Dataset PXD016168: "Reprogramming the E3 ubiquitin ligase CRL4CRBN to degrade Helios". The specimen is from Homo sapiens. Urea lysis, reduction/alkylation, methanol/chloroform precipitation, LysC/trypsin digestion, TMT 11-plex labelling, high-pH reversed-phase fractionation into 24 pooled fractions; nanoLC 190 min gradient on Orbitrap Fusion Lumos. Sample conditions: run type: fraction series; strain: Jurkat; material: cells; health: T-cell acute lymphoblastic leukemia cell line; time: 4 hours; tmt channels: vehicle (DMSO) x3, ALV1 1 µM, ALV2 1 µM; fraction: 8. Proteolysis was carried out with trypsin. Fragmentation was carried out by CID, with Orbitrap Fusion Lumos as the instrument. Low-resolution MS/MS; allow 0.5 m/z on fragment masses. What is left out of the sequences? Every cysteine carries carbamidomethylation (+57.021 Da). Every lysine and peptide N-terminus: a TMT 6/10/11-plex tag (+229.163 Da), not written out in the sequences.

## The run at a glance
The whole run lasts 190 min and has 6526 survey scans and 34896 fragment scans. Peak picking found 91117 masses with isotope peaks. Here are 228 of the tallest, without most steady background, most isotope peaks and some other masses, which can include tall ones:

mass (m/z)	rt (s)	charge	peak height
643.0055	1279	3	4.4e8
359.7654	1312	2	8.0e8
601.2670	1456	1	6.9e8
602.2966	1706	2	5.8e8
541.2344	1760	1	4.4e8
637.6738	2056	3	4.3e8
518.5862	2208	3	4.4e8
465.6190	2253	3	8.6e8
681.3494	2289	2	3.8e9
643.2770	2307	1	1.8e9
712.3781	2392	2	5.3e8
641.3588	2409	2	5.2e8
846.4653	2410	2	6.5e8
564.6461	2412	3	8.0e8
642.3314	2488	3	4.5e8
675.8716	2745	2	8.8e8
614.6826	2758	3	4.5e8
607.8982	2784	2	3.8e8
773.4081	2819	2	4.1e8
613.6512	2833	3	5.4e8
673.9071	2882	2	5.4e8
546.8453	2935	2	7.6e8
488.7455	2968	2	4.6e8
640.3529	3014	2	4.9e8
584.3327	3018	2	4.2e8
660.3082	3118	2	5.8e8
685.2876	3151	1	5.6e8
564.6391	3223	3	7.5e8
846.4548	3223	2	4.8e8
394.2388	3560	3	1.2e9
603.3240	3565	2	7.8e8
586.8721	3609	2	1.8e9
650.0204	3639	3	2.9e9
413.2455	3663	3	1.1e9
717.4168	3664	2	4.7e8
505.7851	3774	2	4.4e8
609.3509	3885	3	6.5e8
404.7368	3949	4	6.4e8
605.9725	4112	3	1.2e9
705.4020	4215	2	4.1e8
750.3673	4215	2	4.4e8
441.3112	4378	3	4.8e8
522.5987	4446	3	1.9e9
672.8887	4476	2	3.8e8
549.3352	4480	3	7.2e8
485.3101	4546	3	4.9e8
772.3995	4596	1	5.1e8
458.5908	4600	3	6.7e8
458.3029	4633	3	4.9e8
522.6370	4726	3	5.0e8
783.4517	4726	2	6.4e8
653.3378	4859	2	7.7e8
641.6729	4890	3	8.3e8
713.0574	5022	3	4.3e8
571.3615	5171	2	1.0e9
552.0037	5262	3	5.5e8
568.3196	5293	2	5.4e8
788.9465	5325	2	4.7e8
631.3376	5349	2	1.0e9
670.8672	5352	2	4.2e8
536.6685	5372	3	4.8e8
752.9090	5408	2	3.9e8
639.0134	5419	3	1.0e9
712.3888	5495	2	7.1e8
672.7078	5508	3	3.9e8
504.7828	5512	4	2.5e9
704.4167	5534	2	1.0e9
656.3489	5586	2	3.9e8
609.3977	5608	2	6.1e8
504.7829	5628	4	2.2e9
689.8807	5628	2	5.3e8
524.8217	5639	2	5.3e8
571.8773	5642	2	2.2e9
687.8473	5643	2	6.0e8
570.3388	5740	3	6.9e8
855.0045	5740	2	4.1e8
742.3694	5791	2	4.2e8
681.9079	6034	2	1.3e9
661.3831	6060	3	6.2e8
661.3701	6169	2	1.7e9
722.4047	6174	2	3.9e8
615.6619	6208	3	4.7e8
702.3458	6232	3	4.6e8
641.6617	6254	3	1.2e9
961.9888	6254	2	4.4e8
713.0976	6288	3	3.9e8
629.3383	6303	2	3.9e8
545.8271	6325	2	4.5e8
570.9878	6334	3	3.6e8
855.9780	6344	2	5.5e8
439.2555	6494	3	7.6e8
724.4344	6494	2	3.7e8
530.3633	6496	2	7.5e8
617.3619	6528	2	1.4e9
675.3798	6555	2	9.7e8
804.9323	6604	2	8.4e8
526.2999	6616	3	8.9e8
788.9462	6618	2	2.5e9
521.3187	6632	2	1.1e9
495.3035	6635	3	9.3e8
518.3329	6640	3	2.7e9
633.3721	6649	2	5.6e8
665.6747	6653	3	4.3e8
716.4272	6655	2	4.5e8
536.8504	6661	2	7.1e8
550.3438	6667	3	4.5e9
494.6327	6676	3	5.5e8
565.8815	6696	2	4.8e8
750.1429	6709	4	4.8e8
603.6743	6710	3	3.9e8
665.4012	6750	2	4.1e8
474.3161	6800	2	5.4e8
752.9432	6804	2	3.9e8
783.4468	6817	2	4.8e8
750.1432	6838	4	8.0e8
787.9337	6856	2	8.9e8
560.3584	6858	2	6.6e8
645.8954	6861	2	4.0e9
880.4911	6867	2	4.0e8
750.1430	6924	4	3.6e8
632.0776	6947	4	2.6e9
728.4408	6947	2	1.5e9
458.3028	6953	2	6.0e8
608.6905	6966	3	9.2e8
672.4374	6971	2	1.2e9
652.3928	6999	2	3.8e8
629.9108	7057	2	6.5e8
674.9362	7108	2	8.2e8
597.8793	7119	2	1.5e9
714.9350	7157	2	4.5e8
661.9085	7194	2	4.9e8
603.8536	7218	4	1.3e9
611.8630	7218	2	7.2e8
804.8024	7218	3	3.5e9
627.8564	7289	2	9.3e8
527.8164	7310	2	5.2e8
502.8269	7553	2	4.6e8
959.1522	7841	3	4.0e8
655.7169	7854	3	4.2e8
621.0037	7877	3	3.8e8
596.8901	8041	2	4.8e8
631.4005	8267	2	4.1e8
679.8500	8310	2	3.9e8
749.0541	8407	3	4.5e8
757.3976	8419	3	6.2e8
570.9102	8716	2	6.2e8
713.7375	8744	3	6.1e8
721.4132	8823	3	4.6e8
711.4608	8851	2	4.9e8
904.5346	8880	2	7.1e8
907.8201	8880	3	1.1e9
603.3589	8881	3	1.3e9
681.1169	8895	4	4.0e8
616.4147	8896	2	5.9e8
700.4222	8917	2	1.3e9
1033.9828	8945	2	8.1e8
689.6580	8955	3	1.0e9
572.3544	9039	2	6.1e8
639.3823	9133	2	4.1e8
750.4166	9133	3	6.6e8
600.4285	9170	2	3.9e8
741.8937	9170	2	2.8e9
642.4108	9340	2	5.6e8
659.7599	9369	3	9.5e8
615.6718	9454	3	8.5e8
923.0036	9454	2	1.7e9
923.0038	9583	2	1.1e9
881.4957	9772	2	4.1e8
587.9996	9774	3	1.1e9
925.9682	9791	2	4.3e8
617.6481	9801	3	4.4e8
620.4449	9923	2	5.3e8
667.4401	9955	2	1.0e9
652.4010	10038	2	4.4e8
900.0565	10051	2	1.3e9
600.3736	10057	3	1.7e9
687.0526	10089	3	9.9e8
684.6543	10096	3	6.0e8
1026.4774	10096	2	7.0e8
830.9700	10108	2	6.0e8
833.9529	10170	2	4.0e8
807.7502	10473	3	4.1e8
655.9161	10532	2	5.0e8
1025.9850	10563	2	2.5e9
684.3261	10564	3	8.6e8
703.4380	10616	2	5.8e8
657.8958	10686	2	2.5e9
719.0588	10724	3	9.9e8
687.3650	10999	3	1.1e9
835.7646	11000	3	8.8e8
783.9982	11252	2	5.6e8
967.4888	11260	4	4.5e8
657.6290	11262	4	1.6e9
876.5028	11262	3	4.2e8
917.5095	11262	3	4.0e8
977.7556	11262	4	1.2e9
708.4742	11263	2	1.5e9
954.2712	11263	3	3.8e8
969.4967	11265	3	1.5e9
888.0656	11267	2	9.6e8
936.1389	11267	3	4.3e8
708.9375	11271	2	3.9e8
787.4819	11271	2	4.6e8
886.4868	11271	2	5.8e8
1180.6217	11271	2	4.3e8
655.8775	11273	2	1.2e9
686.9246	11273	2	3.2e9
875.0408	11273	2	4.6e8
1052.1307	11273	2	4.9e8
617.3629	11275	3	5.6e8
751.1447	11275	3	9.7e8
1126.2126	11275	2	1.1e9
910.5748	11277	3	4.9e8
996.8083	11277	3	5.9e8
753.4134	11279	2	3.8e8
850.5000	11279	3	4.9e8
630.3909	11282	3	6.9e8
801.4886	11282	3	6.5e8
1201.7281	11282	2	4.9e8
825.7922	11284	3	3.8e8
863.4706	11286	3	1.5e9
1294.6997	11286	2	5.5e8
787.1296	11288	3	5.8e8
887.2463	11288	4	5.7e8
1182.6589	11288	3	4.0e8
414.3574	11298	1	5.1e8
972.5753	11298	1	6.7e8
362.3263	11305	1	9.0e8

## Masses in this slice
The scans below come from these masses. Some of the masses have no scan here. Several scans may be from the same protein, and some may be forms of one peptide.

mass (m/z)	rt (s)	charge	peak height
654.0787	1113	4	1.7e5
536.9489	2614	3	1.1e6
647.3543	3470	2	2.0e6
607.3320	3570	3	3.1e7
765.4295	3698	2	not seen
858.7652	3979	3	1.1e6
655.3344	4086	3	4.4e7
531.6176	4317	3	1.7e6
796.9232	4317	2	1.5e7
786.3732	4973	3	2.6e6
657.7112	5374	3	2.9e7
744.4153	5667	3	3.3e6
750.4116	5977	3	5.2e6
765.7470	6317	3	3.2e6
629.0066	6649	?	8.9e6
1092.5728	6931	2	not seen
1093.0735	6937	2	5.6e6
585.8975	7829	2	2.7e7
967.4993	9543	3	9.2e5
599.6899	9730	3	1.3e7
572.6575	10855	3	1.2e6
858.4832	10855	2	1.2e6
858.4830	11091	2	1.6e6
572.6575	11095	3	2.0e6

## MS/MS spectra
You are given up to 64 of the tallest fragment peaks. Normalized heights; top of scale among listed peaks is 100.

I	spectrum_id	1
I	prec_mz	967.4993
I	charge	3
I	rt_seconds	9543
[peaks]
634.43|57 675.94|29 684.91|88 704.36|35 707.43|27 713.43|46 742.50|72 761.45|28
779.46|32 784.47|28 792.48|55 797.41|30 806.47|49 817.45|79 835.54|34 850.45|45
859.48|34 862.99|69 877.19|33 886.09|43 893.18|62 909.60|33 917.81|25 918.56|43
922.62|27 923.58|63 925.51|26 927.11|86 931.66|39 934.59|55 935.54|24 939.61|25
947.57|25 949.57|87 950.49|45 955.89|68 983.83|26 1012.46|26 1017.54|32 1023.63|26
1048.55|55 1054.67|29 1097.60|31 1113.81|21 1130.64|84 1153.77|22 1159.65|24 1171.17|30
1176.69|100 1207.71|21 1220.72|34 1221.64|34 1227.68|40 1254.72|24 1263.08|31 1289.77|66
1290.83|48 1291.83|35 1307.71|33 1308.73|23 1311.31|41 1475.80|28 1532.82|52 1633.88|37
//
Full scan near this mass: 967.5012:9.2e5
Assigned peaks: [(707.43, "y6"), (934.59, "y9 +GGL"), (1048.55, "y10 +N"), (1176.69, "y11 +Q"), (1289.77, "y12 +I"), (1475.80, "y13 +W"), (1532.82, "y14 +G"), (1633.88, "y15 +T"), (817.45, "y15^2+"), (886.09, "y16^2+ +H"), (859.48, "b5"), (1017.54, "b7 +TG"), (1130.64, "b8 +L"), (634.43, "b9^2+ +H"), (684.91, "b10^2+ +T"), (713.43, "b11^2+ +G"), (806.47, "b12^2+ +W"), (862.99, "b13^2+ +I"), (927.11, "b14^2+ +Q"), (983.83, "b15^2+ +N"), (1012.46, "b16^2+ +G"), (1097.60, "b18^2+ +GL"), (1171.17, "b19^2+ +F"), (1227.68, "b20^2+ +I"), (1159.65, "y11-NH3"), (935.54, "y9 13C"), (1290.83, "y12 13C")]
Candidate: ELEEETGLHTGWIQNGGLFIASNR
Match confidence: 0.99
Source protein: Sarcosine dehydrogenase, mitochondrial (SARDH, Q9UL12)

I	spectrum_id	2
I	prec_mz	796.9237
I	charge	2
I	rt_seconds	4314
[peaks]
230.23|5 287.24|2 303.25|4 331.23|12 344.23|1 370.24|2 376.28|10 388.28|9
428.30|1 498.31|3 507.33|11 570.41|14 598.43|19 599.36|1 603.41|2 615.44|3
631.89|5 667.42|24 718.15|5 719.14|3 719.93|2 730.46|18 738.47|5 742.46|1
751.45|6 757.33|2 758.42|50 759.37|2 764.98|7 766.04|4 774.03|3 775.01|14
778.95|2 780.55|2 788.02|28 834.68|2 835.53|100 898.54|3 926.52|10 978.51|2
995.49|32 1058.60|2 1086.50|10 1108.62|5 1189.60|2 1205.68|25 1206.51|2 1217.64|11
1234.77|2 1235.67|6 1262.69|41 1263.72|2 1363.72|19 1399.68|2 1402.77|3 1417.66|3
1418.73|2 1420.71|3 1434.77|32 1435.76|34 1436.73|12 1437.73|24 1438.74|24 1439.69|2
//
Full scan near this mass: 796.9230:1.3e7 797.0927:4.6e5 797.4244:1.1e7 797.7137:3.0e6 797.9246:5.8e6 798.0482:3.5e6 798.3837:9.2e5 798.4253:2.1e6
Assigned peaks: [(376.28, "y1 +K"), (507.33, "y2 +M"), (667.42, "y3 +C"), (738.47, "y4 +A"), (835.53, "y5 +P"), (995.49, "y6 +C"), (498.31, "y6^2+"), (1108.62, "y7 +L"), (1205.68, "y8 +P"), (1262.69, "y9 +G"), (631.89, "y9^2+"), (331.23, "b1 +T"), (388.28, "b2 +G"), (598.43, "b4 +PL"), (758.42, "b5 +C"), (926.52, "b7 +PA"), (1086.50, "b8 +C"), (1217.64, "b9 +M"), (978.51, "y6-NH3"), (370.24, "b2-H2O"), (303.25, "a1"), (570.41, "a4"), (730.46, "a5"), (898.54, "a7"), (788.02, "parent-H2O^2+"), (599.36, "b4 13C"), (759.37, "b5 13C"), (1206.51, "y8 13C"), (1263.72, "y9 13C")]
Candidate: TGPLCPACMK
Match confidence: 0.99
Source protein: DNA polymerase alpha catalytic subunit (POLA1, P09884)

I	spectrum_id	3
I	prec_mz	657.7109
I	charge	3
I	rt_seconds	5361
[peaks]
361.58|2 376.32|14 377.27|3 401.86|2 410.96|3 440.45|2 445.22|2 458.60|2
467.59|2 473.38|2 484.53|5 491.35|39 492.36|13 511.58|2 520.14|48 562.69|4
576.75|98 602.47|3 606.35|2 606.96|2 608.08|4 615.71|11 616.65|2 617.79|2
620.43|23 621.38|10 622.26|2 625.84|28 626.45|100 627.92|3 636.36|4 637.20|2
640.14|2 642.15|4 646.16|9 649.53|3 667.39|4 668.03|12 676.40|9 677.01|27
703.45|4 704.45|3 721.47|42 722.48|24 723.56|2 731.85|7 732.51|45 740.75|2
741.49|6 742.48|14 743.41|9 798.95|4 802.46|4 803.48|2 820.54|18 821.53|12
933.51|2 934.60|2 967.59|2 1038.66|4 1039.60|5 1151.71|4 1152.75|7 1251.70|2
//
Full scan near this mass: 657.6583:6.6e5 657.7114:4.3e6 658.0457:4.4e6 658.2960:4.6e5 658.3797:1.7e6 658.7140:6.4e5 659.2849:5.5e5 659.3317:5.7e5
Assigned peaks: [(376.32, "y1 +K"), (491.35, "y2 +D"), (620.43, "y3 +E"), (721.47, "y4 +T"), (820.54, "y5 +V"), (410.96, "y5^2+"), (933.51, "y6 +I"), (615.71, "y9^2+ +PQA"), (440.45, "b2 +PL"), (742.48, "b5 +SSQ"), (967.59, "b7 +PQ"), (484.53, "b7^2+"), (1038.66, "b8 +A"), (520.14, "b8^2+"), (1151.71, "b9 +I"), (576.75, "b9^2+"), (625.84, "b10^2+ +V"), (676.40, "b11^2+ +T"), (473.38, "y2-H2O"), (602.47, "y3-H2O"), (703.45, "y4-H2O"), (802.46, "y5-H2O"), (377.27, "y1 13C"), (492.36, "y2 13C"), (621.38, "y3 13C"), (722.48, "y4 13C")]
Candidate: PLSSQPQAIVTEDK
Match confidence: 0.99
Source protein: DNA mismatch repair protein Mlh1 (MLH1, P40692)

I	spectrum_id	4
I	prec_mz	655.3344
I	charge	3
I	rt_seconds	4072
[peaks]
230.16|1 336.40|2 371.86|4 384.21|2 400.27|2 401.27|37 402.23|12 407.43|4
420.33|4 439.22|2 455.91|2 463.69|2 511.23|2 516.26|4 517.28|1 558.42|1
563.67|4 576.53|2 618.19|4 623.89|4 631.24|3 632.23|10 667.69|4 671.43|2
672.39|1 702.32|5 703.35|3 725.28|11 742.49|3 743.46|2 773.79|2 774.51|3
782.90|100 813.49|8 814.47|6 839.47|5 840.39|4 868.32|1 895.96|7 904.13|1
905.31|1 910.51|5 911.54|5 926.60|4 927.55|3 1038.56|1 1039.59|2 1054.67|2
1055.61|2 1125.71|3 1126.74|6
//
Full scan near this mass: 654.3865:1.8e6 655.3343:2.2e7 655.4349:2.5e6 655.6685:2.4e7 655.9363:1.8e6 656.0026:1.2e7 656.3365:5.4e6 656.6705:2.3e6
Assigned peaks: [(401.27, "y3 +PER"), (516.26, "y4 +D"), (631.24, "y5 +D"), (702.32, "y6 +A"), (839.47, "y7 +H"), (420.33, "y7^2+"), (910.51, "y8 +A"), (1038.56, "y9 +Q"), (576.53, "y10^2+ +L"), (671.43, "b4"), (742.49, "b5 +A"), (813.49, "b6 +A"), (926.60, "b7 +L"), (1054.67, "b8 +Q"), (1125.71, "b9 +A"), (632.23, "b10^2+ +H"), (667.69, "b11^2+ +A"), (725.28, "b12^2+ +D"), (402.23, "y3 13C"), (517.28, "y4 13C"), (672.39, "b4 13C"), (703.35, "y6 13C"), (840.39, "y7 13C")]
Candidate: PACLAALQAHADDPER
Match confidence: 0.99
Source protein: Deoxyhypusine hydroxylase (DOHH, Q9BU89)

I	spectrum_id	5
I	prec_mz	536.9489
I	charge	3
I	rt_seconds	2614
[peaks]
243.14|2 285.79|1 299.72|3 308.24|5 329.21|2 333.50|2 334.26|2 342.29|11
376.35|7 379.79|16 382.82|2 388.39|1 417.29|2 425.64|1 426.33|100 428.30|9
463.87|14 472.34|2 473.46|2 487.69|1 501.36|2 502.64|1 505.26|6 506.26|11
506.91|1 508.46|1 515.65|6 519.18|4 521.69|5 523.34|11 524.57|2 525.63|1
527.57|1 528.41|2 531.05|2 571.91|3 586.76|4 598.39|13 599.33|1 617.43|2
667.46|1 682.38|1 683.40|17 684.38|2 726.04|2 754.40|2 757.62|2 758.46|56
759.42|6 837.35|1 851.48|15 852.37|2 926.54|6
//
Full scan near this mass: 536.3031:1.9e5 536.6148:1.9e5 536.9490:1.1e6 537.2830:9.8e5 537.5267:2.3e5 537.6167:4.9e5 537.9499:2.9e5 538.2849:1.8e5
Relative to scan 2, this peptide measures about 15.99 Da heavier. Recurring here: that scan's b4, b5, b7 and y1. Shifted by that mass, divided by the ion's charge: that scan's y2 to 523.34, y3 to 683.40, y5 to 851.48, y6^2+ to 506.26.
Assigned peaks: [(376.35, "y1 +K"), (523.34, "y2 +M[Oxidation]"), (683.40, "y3 +C"), (342.29, "y3^2+"), (851.48, "y5 +PA"), (426.33, "y5^2+"), (506.26, "y6^2+ +C"), (598.39, "b4"), (299.72, "b4^2+"), (758.46, "b5 +C"), (379.79, "b5^2+"), (428.30, "b6^2+ +P"), (926.54, "b7 +A"), (463.87, "b7^2+"), (617.43, "b9^2+ +CM[Oxidation]"), (505.26, "y2-H2O"), (599.33, "b4 13C"), (684.38, "y3 13C"), (759.42, "b5 13C"), (852.37, "y5 13C")]
Candidate: TGPLCPACM[Oxidation]K
Match confidence: 0.99
Source protein: DNA polymerase alpha catalytic subunit (POLA1, P09884)

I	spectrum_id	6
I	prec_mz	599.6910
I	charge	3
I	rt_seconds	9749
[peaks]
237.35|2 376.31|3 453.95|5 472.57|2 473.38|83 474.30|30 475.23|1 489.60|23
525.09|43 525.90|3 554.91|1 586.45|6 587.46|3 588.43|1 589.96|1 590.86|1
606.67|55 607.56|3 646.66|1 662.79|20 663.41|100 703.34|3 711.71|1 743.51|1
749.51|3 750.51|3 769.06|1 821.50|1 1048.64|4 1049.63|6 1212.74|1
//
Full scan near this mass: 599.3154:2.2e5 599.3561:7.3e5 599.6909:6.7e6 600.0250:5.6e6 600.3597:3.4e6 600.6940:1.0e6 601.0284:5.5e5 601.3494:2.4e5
Assigned peaks: [(376.31, "y1 +K"), (473.38, "y2 +P"), (586.45, "y3 +L"), (749.51, "y4 +Y"), (743.51, "b5"), (453.95, "b6^2+ +Y"), (489.60, "b7^2+ +A"), (1048.64, "b8 +A"), (525.09, "b8^2+"), (606.67, "b9^2+ +Y"), (662.79, "b10^2+ +L"), (474.30, "y2 13C"), (587.46, "y3 13C")]
Candidate: AIETVYAAYLPK
Match confidence: 0.90
Source protein: DNA mismatch repair protein Mlh1 (MLH1, P40692)

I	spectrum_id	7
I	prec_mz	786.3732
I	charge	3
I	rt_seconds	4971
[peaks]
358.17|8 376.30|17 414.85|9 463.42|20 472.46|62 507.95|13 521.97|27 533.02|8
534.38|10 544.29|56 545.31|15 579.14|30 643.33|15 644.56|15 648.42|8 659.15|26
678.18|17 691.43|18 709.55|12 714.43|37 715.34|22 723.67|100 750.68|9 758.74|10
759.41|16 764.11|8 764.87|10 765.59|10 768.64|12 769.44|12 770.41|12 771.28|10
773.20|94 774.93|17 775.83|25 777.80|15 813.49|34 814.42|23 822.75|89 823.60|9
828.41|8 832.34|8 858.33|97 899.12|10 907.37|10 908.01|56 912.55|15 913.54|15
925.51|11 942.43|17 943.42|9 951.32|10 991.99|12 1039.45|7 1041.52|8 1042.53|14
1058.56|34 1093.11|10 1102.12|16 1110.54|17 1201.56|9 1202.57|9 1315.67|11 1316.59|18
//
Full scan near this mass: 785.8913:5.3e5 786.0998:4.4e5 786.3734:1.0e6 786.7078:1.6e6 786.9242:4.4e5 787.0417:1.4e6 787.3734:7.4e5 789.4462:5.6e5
Assigned peaks: [(358.17, "y3 +DSH"), (544.29, "y5 +SV"), (643.33, "y6 +V"), (714.43, "y7 +A"), (813.49, "y8 +V"), (912.55, "y9 +V"), (1041.52, "y10 +E"), (1201.56, "y11 +C"), (1315.67, "y12 +N"), (765.59, "y14^2+ +DV"), (691.43, "b4"), (828.41, "b5 +H"), (414.85, "b5^2+"), (472.46, "b6^2+ +D"), (1042.53, "b7 +V"), (579.14, "b8^2+ +N"), (1316.59, "b9 +C"), (659.15, "b9^2+"), (723.67, "b10^2+ +E"), (773.20, "b11^2+ +V"), (822.75, "b12^2+ +V"), (858.33, "b13^2+ +A"), (951.32, "b15^2+ +VS"), (925.51, "b6-H2O"), (764.11, "b11-H2O^2+"), (907.37, "y16^2+ or b14^2+"), (545.31, "y5 13C"), (715.34, "y7 13C"), (814.42, "y8 13C")]
Candidate: ANEFHDVNCEVVAVSVDSH
Match confidence: 0.99
Source protein: Thioredoxin-dependent peroxide reductase, mitochondrial (PRDX3, P30048)

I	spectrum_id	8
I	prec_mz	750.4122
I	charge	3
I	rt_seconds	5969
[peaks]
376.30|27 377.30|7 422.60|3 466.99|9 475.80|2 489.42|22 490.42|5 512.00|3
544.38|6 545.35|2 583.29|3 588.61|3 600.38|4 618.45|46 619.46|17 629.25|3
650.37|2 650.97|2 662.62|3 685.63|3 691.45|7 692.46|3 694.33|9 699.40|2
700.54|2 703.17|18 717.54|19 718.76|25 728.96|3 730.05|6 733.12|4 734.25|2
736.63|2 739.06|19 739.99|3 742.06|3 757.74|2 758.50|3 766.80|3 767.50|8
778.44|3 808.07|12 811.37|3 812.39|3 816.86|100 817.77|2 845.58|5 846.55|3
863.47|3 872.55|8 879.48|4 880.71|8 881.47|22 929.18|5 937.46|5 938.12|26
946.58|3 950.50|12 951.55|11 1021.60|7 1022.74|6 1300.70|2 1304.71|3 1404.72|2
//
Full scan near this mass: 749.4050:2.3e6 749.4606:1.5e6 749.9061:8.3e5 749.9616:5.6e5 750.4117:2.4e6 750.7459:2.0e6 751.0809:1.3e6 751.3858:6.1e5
Assigned peaks: [(376.30, "y1 +K"), (489.42, "y2 +I"), (618.45, "y3 +E"), (717.54, "y4 +V"), (845.58, "y5 +Q"), (946.58, "y6 +T"), (650.37, "y10^2+"), (736.63, "y12^2+ +TA"), (544.38, "b3 +SQV"), (691.45, "b4 +F"), (778.44, "b5 +S"), (879.48, "b6 +T"), (950.50, "b7 +A"), (1021.60, "b8 +A"), (1404.72, "b12"), (703.17, "b12^2+"), (816.86, "b14^2+ +QV"), (700.54, "y4-NH3"), (377.30, "y1 13C"), (490.42, "y2 13C"), (545.35, "b3 13C"), (619.46, "y3 13C"), (692.46, "b4 13C"), (846.55, "y5 13C"), (1022.74, "b8 13C")]
Candidate: SQVFSTAAD[Dehydrated]GQTQVEIK
Match confidence: 0.80
Other contenders: SQVFSTAADGQT[Dehydrated]QVEIK 0.05
The site of the modification is ambiguous.
Source protein: Stress-70 protein, mitochondrial (HSPA9, P38646)

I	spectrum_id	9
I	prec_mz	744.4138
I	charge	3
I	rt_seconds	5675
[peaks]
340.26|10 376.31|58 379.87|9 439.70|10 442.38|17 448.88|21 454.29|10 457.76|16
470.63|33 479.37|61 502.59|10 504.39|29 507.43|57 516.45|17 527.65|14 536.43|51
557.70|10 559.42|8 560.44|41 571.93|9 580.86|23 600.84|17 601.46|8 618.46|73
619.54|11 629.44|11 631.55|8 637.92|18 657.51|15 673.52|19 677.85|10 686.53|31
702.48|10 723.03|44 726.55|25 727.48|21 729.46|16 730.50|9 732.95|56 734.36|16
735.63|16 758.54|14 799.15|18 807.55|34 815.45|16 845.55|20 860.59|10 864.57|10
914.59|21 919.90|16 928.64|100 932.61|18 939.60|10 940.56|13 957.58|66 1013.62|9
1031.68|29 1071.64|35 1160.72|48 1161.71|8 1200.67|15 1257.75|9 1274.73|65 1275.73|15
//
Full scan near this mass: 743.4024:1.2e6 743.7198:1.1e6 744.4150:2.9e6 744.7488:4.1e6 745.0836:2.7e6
Assigned peaks: [(376.31, "y1 +K"), (504.39, "y2 +Q"), (618.46, "y3 +N"), (860.59, "y5 +LE"), (957.58, "y6 +P"), (479.37, "y6^2+"), (1071.64, "y7 +N"), (536.43, "y7^2+"), (1200.67, "y8 +E"), (600.84, "y8^2+"), (442.38, "b2 +IV"), (657.51, "b4 +SQ"), (758.54, "b5 +T"), (845.55, "b6 +S"), (932.61, "b7 +S"), (1031.68, "b8 +V"), (516.45, "b8^2+"), (1160.72, "b9 +E"), (580.86, "b9^2+"), (1274.73, "b10 +N"), (637.92, "b10^2+"), (686.53, "b11^2+ +P"), (807.55, "b13^2+ +LE"), (864.57, "b14^2+ +N"), (928.64, "b15^2+ +Q"), (729.46, "y4-H2O"), (939.60, "y6-H2O"), (940.56, "y6-NH3"), (914.59, "b7-H2O"), (1013.62, "b8-H2O"), (507.43, "b8-H2O^2+"), (571.93, "b9-H2O^2+"), (619.54, "y3 13C"), (730.50, "y4-H2O 13C"), (1161.71, "b9 13C"), (1275.73, "b10 13C")]
Candidate: IVSQTSSVENPLENQK
Match confidence: 0.99
Source protein: Isoform 3 of E3 SUMO-protein ligase ZNF451 (ZNF451, Q9Y4E5-4)

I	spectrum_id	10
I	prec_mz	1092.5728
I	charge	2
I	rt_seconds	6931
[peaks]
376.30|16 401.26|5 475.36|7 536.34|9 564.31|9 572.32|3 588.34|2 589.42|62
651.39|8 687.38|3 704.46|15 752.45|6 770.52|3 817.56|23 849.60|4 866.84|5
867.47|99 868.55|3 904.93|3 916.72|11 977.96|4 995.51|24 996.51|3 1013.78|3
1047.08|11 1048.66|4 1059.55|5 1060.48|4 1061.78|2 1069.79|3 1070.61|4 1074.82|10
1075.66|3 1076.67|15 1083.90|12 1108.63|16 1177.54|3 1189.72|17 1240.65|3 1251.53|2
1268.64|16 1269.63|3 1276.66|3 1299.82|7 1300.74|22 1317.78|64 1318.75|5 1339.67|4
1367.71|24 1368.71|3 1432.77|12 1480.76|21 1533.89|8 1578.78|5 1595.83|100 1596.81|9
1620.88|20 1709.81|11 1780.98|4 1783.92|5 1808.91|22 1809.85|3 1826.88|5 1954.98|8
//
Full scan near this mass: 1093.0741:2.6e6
Assigned peaks: [(376.30, "y1 +K"), (475.36, "y2 +V"), (589.42, "y3 +N"), (704.46, "y4 +D"), (817.56, "y5 +L"), (916.72, "y6 +V"), (1076.67, "y7 +C"), (1189.72, "y8 +L"), (1317.78, "y9 +Q"), (1432.77, "y10 +D"), (1533.89, "y11 +T"), (1620.88, "y12 +S"), (1783.92, "y13 +Y"), (401.26, "b2 +GN"), (564.31, "b3 +Y"), (651.39, "b4 +S"), (752.45, "b5 +T"), (867.47, "b6 +D"), (995.51, "b7 +Q"), (1108.63, "b8 +L"), (1268.64, "b9 +C"), (1367.71, "b10 +V"), (1480.76, "b11 +L"), (1595.83, "b12 +D"), (1709.81, "b13 +N"), (1808.91, "b14 +V"), (572.32, "y3-NH3"), (687.38, "y4-NH3"), (1059.55, "y7-NH3"), (1299.82, "y9-H2O"), (1300.74, "y9-NH3"), (1251.53, "b9-NH3"), (1578.78, "b12-NH3"), (536.34, "a3"), (1240.65, "a9"), (1339.67, "a10"), (1780.98, "a14"), (1083.90, "parent-H2O^2+"), (868.55, "b6 13C"), (996.51, "b7 13C"), (1060.48, "y7-NH3 13C"), (1269.63, "b9 13C"), (1318.75, "y9 13C"), (1368.71, "b10 13C"), (1596.81, "b12 13C"), (1809.85, "b14 13C")]
Candidate: GNYSTDQLCVLDNVK
Match confidence: 0.99
Source protein: HEAT repeat-containing protein 3 (HEATR3, Q7Z4Q2)

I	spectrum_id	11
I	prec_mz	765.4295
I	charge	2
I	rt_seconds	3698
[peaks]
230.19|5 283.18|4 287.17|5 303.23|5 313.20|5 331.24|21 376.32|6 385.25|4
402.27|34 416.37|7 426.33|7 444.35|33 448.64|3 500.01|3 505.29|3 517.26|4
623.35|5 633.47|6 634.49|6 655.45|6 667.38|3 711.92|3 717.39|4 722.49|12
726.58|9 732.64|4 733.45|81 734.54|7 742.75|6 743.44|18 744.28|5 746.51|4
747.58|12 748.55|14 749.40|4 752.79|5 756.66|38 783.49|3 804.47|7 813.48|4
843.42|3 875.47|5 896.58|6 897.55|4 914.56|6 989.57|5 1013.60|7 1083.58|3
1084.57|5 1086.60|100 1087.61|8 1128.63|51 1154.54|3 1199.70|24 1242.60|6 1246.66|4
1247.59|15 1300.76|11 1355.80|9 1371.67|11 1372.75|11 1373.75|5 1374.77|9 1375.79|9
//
Assigned peaks: [(402.27, "y3 +NIR"), (517.26, "y4 +D"), (717.39, "y6 +TV"), (804.47, "y7 +S"), (875.47, "y8 +A"), (989.57, "y9 +N"), (1086.60, "y10 +P"), (1199.70, "y11 +L"), (331.24, "b1 +T"), (444.35, "b2 +L"), (655.45, "b4 +PN"), (726.58, "b5 +A"), (813.48, "b6 +S"), (914.56, "b7 +T"), (1013.60, "b8 +V"), (1128.63, "b9 +D"), (1242.60, "b10 +N"), (1355.80, "b11 +I"), (385.25, "y3-NH3"), (426.33, "b2-H2O"), (896.58, "b7-H2O"), (303.23, "a1"), (416.37, "a2"), (756.66, "parent-H2O^2+"), (1087.61, "y10 13C")]
Candidate: TLPNASTVDNIR
Match confidence: 0.99
Source protein: DNA mismatch repair protein Mlh1 (MLH1, P40692)

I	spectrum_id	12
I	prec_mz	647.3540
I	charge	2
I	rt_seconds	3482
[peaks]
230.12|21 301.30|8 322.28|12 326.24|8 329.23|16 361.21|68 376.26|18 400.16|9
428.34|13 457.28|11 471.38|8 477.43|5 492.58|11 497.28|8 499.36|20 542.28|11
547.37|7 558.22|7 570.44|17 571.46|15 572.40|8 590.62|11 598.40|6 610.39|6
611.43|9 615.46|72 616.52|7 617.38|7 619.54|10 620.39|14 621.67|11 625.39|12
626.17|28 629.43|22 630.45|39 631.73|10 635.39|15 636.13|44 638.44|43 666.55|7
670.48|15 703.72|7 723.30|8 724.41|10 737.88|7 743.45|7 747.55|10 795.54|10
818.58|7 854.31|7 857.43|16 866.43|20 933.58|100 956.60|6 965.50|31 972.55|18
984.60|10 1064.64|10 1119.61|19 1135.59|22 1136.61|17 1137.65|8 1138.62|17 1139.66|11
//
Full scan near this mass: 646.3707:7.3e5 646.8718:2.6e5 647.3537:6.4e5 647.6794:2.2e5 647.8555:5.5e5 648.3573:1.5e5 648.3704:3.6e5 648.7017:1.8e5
Assigned peaks: [(361.21, "y3 +GER"), (547.37, "y5 +AD"), (866.43, "y8 +AFT"), (965.50, "y9 +V"), (329.23, "b1 +V"), (428.34, "b2 +V"), (499.36, "b3 +A"), (747.55, "b5 +FT"), (818.58, "b6 +A"), (933.58, "b7 +D"), (1119.61, "b9 +GE"), (972.55, "b8-H2O"), (301.30, "a1"), (471.38, "a3"), (638.44, "parent-H2O^2+")]
Candidate: VVAFTADGER
Match confidence: 0.99
Source protein: Stress-70 protein, mitochondrial (HSPA9, P38646)

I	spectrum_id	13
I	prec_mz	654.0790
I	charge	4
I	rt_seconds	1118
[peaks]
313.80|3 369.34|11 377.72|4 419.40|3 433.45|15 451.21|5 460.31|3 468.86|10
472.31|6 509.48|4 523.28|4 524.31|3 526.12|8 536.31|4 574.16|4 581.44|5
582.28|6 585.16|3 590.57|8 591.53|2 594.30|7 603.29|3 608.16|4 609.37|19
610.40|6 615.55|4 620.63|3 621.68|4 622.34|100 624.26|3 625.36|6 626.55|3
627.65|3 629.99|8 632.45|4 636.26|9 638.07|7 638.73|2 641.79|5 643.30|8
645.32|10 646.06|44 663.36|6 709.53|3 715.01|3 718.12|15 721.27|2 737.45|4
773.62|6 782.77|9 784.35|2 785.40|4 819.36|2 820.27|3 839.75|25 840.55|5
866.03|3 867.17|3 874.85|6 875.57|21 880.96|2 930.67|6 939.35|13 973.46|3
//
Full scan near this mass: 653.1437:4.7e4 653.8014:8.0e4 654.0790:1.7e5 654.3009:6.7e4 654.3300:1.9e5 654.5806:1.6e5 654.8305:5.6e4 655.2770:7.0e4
Assigned peaks: [(536.31, "y2 +CK"), (718.12, "y9^2+"), (782.77, "y10^2+ +E"), (839.75, "y11^2+ +N"), (939.35, "y13^2+ +QA"), (472.31, "b2 +LE"), (609.37, "b3 +H"), (737.45, "b4 +Q"), (369.34, "b4^2+"), (433.45, "b5^2+ +Q"), (468.86, "b6^2+ +A"), (610.40, "b3 13C")]
Candidate: LEHQQANECQERPVECK
Match confidence: 0.99
Source protein: Isoform 2 of XIAP-associated factor 1 (XAF1, Q6GPH4-2)

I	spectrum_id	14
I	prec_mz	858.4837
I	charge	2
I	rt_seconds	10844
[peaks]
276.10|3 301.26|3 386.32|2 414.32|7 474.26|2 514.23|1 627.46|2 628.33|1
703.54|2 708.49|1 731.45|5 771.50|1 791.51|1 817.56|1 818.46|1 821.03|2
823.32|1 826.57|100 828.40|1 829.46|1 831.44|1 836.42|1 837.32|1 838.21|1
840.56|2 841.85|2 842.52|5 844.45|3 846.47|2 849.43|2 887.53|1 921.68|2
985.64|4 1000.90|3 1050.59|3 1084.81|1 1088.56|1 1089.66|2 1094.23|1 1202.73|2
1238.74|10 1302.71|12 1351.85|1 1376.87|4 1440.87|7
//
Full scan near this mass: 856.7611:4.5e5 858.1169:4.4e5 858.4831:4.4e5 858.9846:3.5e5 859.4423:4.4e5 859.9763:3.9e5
Assigned peaks: [(276.10, "y2 +TR"), (731.45, "y6"), (1302.71, "y11"), (301.26, "b1 +A"), (414.32, "b2 +I"), (985.64, "b7"), (1440.87, "b11"), (842.52, "a6"), (849.43, "parent-H2O^2+")]
Candidate: AIPM[Oxidation]LVDVLQDTR
Match confidence: 0.99
Source protein: Deoxyhypusine hydroxylase (DOHH, Q9BU89)

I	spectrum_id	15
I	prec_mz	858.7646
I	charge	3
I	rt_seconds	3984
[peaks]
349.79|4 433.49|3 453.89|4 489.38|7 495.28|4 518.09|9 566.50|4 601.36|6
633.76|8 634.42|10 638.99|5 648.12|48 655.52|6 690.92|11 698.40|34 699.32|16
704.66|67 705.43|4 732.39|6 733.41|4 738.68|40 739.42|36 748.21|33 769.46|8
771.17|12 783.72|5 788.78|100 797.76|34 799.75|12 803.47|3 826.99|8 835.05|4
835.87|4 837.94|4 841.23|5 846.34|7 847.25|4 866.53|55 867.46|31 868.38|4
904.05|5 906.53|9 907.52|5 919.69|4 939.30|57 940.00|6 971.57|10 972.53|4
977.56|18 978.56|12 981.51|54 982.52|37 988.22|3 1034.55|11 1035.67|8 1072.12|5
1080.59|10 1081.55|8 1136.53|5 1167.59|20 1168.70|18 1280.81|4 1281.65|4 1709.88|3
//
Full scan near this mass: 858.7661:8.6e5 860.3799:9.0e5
Assigned peaks: [(601.36, "y5"), (698.40, "y6 +P"), (349.79, "y6^2+"), (769.46, "y7 +A"), (866.53, "y8 +P"), (981.51, "y9 +D"), (1080.59, "y10 +V"), (1167.59, "y11 +S"), (1280.81, "y12 +L"), (771.17, "y14^2+ +PY"), (799.75, "y15^2+ +G"), (835.05, "y16^2+ +A"), (495.28, "b2 +QH"), (906.53, "b7"), (453.89, "b7^2+"), (977.56, "b8 +A"), (489.38, "b8^2+"), (1034.55, "b9 +G"), (518.09, "b9^2+"), (566.50, "b10^2+ +P"), (648.12, "b11^2+ +Y"), (704.66, "b12^2+ +L"), (748.21, "b13^2+ +S"), (797.76, "b14^2+ +V"), (939.30, "b17^2+ +DPA"), (638.99, "b11-H2O^2+"), (699.32, "y6 13C"), (867.46, "y8 13C"), (907.52, "b7 13C"), (978.56, "b8 13C"), (982.52, "y9 13C"), (1035.67, "b9 13C"), (1081.55, "y10 13C"), (1168.70, "y11 13C"), (1281.65, "y12 13C")]
Candidate: QHGGEPAAGPYLSVDPAPPAEER
Match confidence: 0.99
Source protein: Deoxyhypusine hydroxylase (DOHH, Q9BU89)

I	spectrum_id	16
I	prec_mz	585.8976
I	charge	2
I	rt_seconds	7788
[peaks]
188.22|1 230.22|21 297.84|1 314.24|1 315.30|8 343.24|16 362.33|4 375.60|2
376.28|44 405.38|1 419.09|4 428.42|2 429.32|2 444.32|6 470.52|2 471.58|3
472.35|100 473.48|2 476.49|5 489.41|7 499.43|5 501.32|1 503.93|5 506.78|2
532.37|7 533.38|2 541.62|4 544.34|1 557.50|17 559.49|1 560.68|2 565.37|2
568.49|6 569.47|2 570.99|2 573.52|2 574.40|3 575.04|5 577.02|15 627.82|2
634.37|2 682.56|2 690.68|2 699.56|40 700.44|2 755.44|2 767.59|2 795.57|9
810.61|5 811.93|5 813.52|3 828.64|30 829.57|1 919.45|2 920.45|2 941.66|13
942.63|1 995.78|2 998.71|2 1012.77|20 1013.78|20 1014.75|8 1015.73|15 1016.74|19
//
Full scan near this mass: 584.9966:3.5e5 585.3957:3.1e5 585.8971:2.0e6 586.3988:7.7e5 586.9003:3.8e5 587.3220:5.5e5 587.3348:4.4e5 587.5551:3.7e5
Assigned peaks: nothing assigned
Candidate: no confident match

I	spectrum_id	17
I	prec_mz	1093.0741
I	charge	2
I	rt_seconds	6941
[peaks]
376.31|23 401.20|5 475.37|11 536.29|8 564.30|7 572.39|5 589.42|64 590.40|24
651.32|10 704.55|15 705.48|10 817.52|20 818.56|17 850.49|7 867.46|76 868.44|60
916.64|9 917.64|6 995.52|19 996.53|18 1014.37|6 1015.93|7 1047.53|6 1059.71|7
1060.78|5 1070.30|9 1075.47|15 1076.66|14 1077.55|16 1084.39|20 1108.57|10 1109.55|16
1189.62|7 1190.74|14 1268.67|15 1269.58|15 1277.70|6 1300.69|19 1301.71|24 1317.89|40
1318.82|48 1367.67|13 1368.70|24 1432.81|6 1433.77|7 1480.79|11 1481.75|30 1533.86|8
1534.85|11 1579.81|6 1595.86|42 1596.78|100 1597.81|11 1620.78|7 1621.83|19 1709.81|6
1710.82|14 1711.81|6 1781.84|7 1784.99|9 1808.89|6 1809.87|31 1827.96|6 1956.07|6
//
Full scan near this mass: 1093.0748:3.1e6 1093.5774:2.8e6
Assigned peaks: [(376.31, "y1 +K"), (475.37, "y2 +V"), (589.42, "y3 +N"), (704.55, "y4 +D"), (817.52, "y5 +L"), (916.64, "y6 +V"), (1076.66, "y7 +C"), (1189.62, "y8 +L"), (1317.89, "y9 +Q"), (1432.81, "y10 +D"), (1533.86, "y11 +T"), (1620.78, "y12 +S"), (401.20, "b2 +GN"), (564.30, "b3 +Y"), (651.32, "b4 +S"), (867.46, "b6 +TD"), (995.52, "b7 +Q"), (1108.57, "b8 +L"), (1268.67, "b9 +C"), (1367.67, "b10 +V"), (1480.79, "b11 +L"), (1595.86, "b12 +D"), (1709.81, "b13 +N"), (1808.89, "b14 +V"), (572.39, "y3-NH3"), (1059.71, "y7-NH3"), (1300.69, "y9-NH3"), (850.49, "b6-NH3"), (536.29, "a3"), (1084.39, "parent-NH3^2+"), (590.40, "y3 13C"), (917.64, "y6 13C"), (1060.78, "y7-NH3 13C"), (1269.58, "b9 13C")]
Candidate: GNYSTDQLCVLDNVK isolated at M+1
Match confidence: 0.95
Source protein: HEAT repeat-containing protein 3 (HEATR3, Q7Z4Q2)

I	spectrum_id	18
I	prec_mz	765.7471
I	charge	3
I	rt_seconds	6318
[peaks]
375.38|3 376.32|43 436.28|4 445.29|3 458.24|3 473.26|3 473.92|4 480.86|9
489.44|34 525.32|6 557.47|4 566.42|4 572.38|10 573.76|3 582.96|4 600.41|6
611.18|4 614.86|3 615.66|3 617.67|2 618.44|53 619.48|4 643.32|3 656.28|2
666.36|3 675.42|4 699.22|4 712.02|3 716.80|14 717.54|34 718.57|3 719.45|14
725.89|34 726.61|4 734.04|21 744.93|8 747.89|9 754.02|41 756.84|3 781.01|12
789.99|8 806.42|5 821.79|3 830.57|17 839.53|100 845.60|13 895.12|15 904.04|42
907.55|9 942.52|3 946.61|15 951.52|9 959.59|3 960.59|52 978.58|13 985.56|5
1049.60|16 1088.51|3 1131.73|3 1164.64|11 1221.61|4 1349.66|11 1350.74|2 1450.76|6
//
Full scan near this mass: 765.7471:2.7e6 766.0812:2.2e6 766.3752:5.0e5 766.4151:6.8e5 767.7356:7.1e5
Assigned peaks: [(376.32, "y1 +K"), (489.44, "y2 +I"), (618.44, "y3 +E"), (717.54, "y4 +V"), (845.60, "y5 +Q"), (946.61, "y6 +T"), (473.92, "y6^2+"), (1131.73, "y8 +GQ"), (566.42, "y8^2+"), (473.26, "b2 +S[Formyl]Q"), (572.38, "b3 +V"), (719.45, "b4 +F"), (806.42, "b5 +S"), (907.55, "b6 +T"), (978.58, "b7 +A"), (1049.60, "b8 +A"), (525.32, "b8^2+"), (1164.64, "b9 +D"), (582.96, "b9^2+"), (1221.61, "b10 +G"), (1349.66, "b11 +Q"), (675.42, "b11^2+"), (1450.76, "b12 +T"), (725.89, "b12^2+"), (789.99, "b13^2+ +Q"), (839.53, "b14^2+ +V"), (904.04, "b15^2+ +E"), (600.41, "y3-H2O"), (557.47, "y8-H2O^2+"), (614.86, "y9-H2O^2+"), (666.36, "b11-H2O^2+"), (716.80, "b12-H2O^2+"), (781.01, "b13-H2O^2+"), (830.57, "b14-H2O^2+"), (895.12, "b15-H2O^2+"), (951.52, "b16-H2O^2+"), (445.29, "a2"), (960.59, "b16^2+ or b7-H2O"), (619.48, "y3 13C"), (718.57, "y4 13C"), (1350.74, "b11 13C")]
Candidate: S[Formyl]QVFSTAADGQTQVEIK
Match confidence: 0.85
Source protein: Stress-70 protein, mitochondrial (HSPA9, P38646)

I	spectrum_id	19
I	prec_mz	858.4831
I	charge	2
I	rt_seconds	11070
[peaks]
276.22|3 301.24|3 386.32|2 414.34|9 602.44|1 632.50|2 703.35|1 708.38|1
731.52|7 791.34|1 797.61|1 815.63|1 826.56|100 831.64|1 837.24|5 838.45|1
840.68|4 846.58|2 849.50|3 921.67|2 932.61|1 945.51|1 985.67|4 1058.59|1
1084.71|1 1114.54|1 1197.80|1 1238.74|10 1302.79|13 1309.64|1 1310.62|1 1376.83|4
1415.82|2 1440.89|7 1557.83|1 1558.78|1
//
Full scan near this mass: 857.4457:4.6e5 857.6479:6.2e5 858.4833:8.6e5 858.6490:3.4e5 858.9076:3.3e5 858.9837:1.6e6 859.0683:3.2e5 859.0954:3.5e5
Same precursor as scan 14, but 4 min later. The peaks in common include that scan's b1, b2, b7, b11, y2, y6 and y11.
Assigned peaks: [(276.22, "y2 +TR"), (632.50, "y5 +LQD"), (731.52, "y6 +V"), (1302.79, "y11"), (301.24, "b1 +A"), (414.34, "b2 +I"), (985.67, "b7"), (1084.71, "b8 +V"), (1197.80, "b9 +L"), (1440.89, "b11 +QD"), (386.32, "a2"), (849.50, "parent-H2O^2+")]
Candidate: AIPM[Oxidation]LVDVLQDTR
Match confidence: 0.99
Source protein: Deoxyhypusine hydroxylase (DOHH, Q9BU89)

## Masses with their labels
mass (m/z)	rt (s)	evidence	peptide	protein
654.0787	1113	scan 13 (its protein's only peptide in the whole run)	LEHQQANECQERPVECK	XAF1 (rests on one peptide)
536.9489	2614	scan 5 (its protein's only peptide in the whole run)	TGPLCPACM[Oxidation]K	POLA1 (rests on one peptide)
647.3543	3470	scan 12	VVAFTADGER	HSPA9
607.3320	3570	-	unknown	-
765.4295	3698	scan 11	TLPNASTVDNIR	MLH1
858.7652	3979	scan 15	QHGGEPAAGPYLSVDPAPPAEER	DOHH
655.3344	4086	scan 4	PACLAALQAHADDPER	DOHH
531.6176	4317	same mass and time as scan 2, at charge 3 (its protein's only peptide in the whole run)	TGPLCPACMK	POLA1 (rests on one peptide)
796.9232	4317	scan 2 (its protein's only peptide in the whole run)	TGPLCPACMK	POLA1 (rests on one peptide)
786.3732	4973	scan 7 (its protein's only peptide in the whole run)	ANEFHDVNCEVVAVSVDSH	PRDX3 (rests on one peptide)
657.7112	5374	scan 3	PLSSQPQAIVTEDK	MLH1
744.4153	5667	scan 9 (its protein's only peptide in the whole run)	IVSQTSSVENPLENQK	ZNF451 (rests on one peptide)
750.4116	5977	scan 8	SQVFSTAAD[Dehydrated]GQTQVEIK (site uncertain)	HSPA9
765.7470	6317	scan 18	S[Formyl]QVFSTAADGQTQVEIK	HSPA9
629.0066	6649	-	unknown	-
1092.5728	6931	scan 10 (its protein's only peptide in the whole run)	GNYSTDQLCVLDNVK	HEATR3 (rests on one peptide)
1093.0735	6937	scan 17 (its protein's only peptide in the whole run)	GNYSTDQLCVLDNVK isolated at M+1	HEATR3 (rests on one peptide)
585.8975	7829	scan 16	unknown	-
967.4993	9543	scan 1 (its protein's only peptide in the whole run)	ELEEETGLHTGWIQNGGLFIASNR	SARDH (rests on one peptide)
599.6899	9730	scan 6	AIETVYAAYLPK	MLH1
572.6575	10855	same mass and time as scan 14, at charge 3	AIPM[Oxidation]LVDVLQDTR	DOHH
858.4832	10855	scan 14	AIPM[Oxidation]LVDVLQDTR	DOHH
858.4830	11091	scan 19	AIPM[Oxidation]LVDVLQDTR	DOHH
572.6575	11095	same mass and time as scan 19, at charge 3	AIPM[Oxidation]LVDVLQDTR	DOHH

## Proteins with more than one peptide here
- Scans 3, 6 and 11: 3 peptides of DNA mismatch repair protein Mlh1 (MLH1, P40692). These scans cover residues 206-217, 275-286 and 403-416 of its 756 residues.
- Scans 4, 14, 15 and 19: 3 peptides of Deoxyhypusine hydroxylase (DOHH, Q9BU89). These scans cover residues 70-82, 134-156 and 252-267 of its 302 residues.
- Scans 8, 12 and 18: 2 peptides of Stress-70 protein, mitochondrial (HSPA9, P38646). These scans cover residues 90-99 and 469-485 of its 679 residues.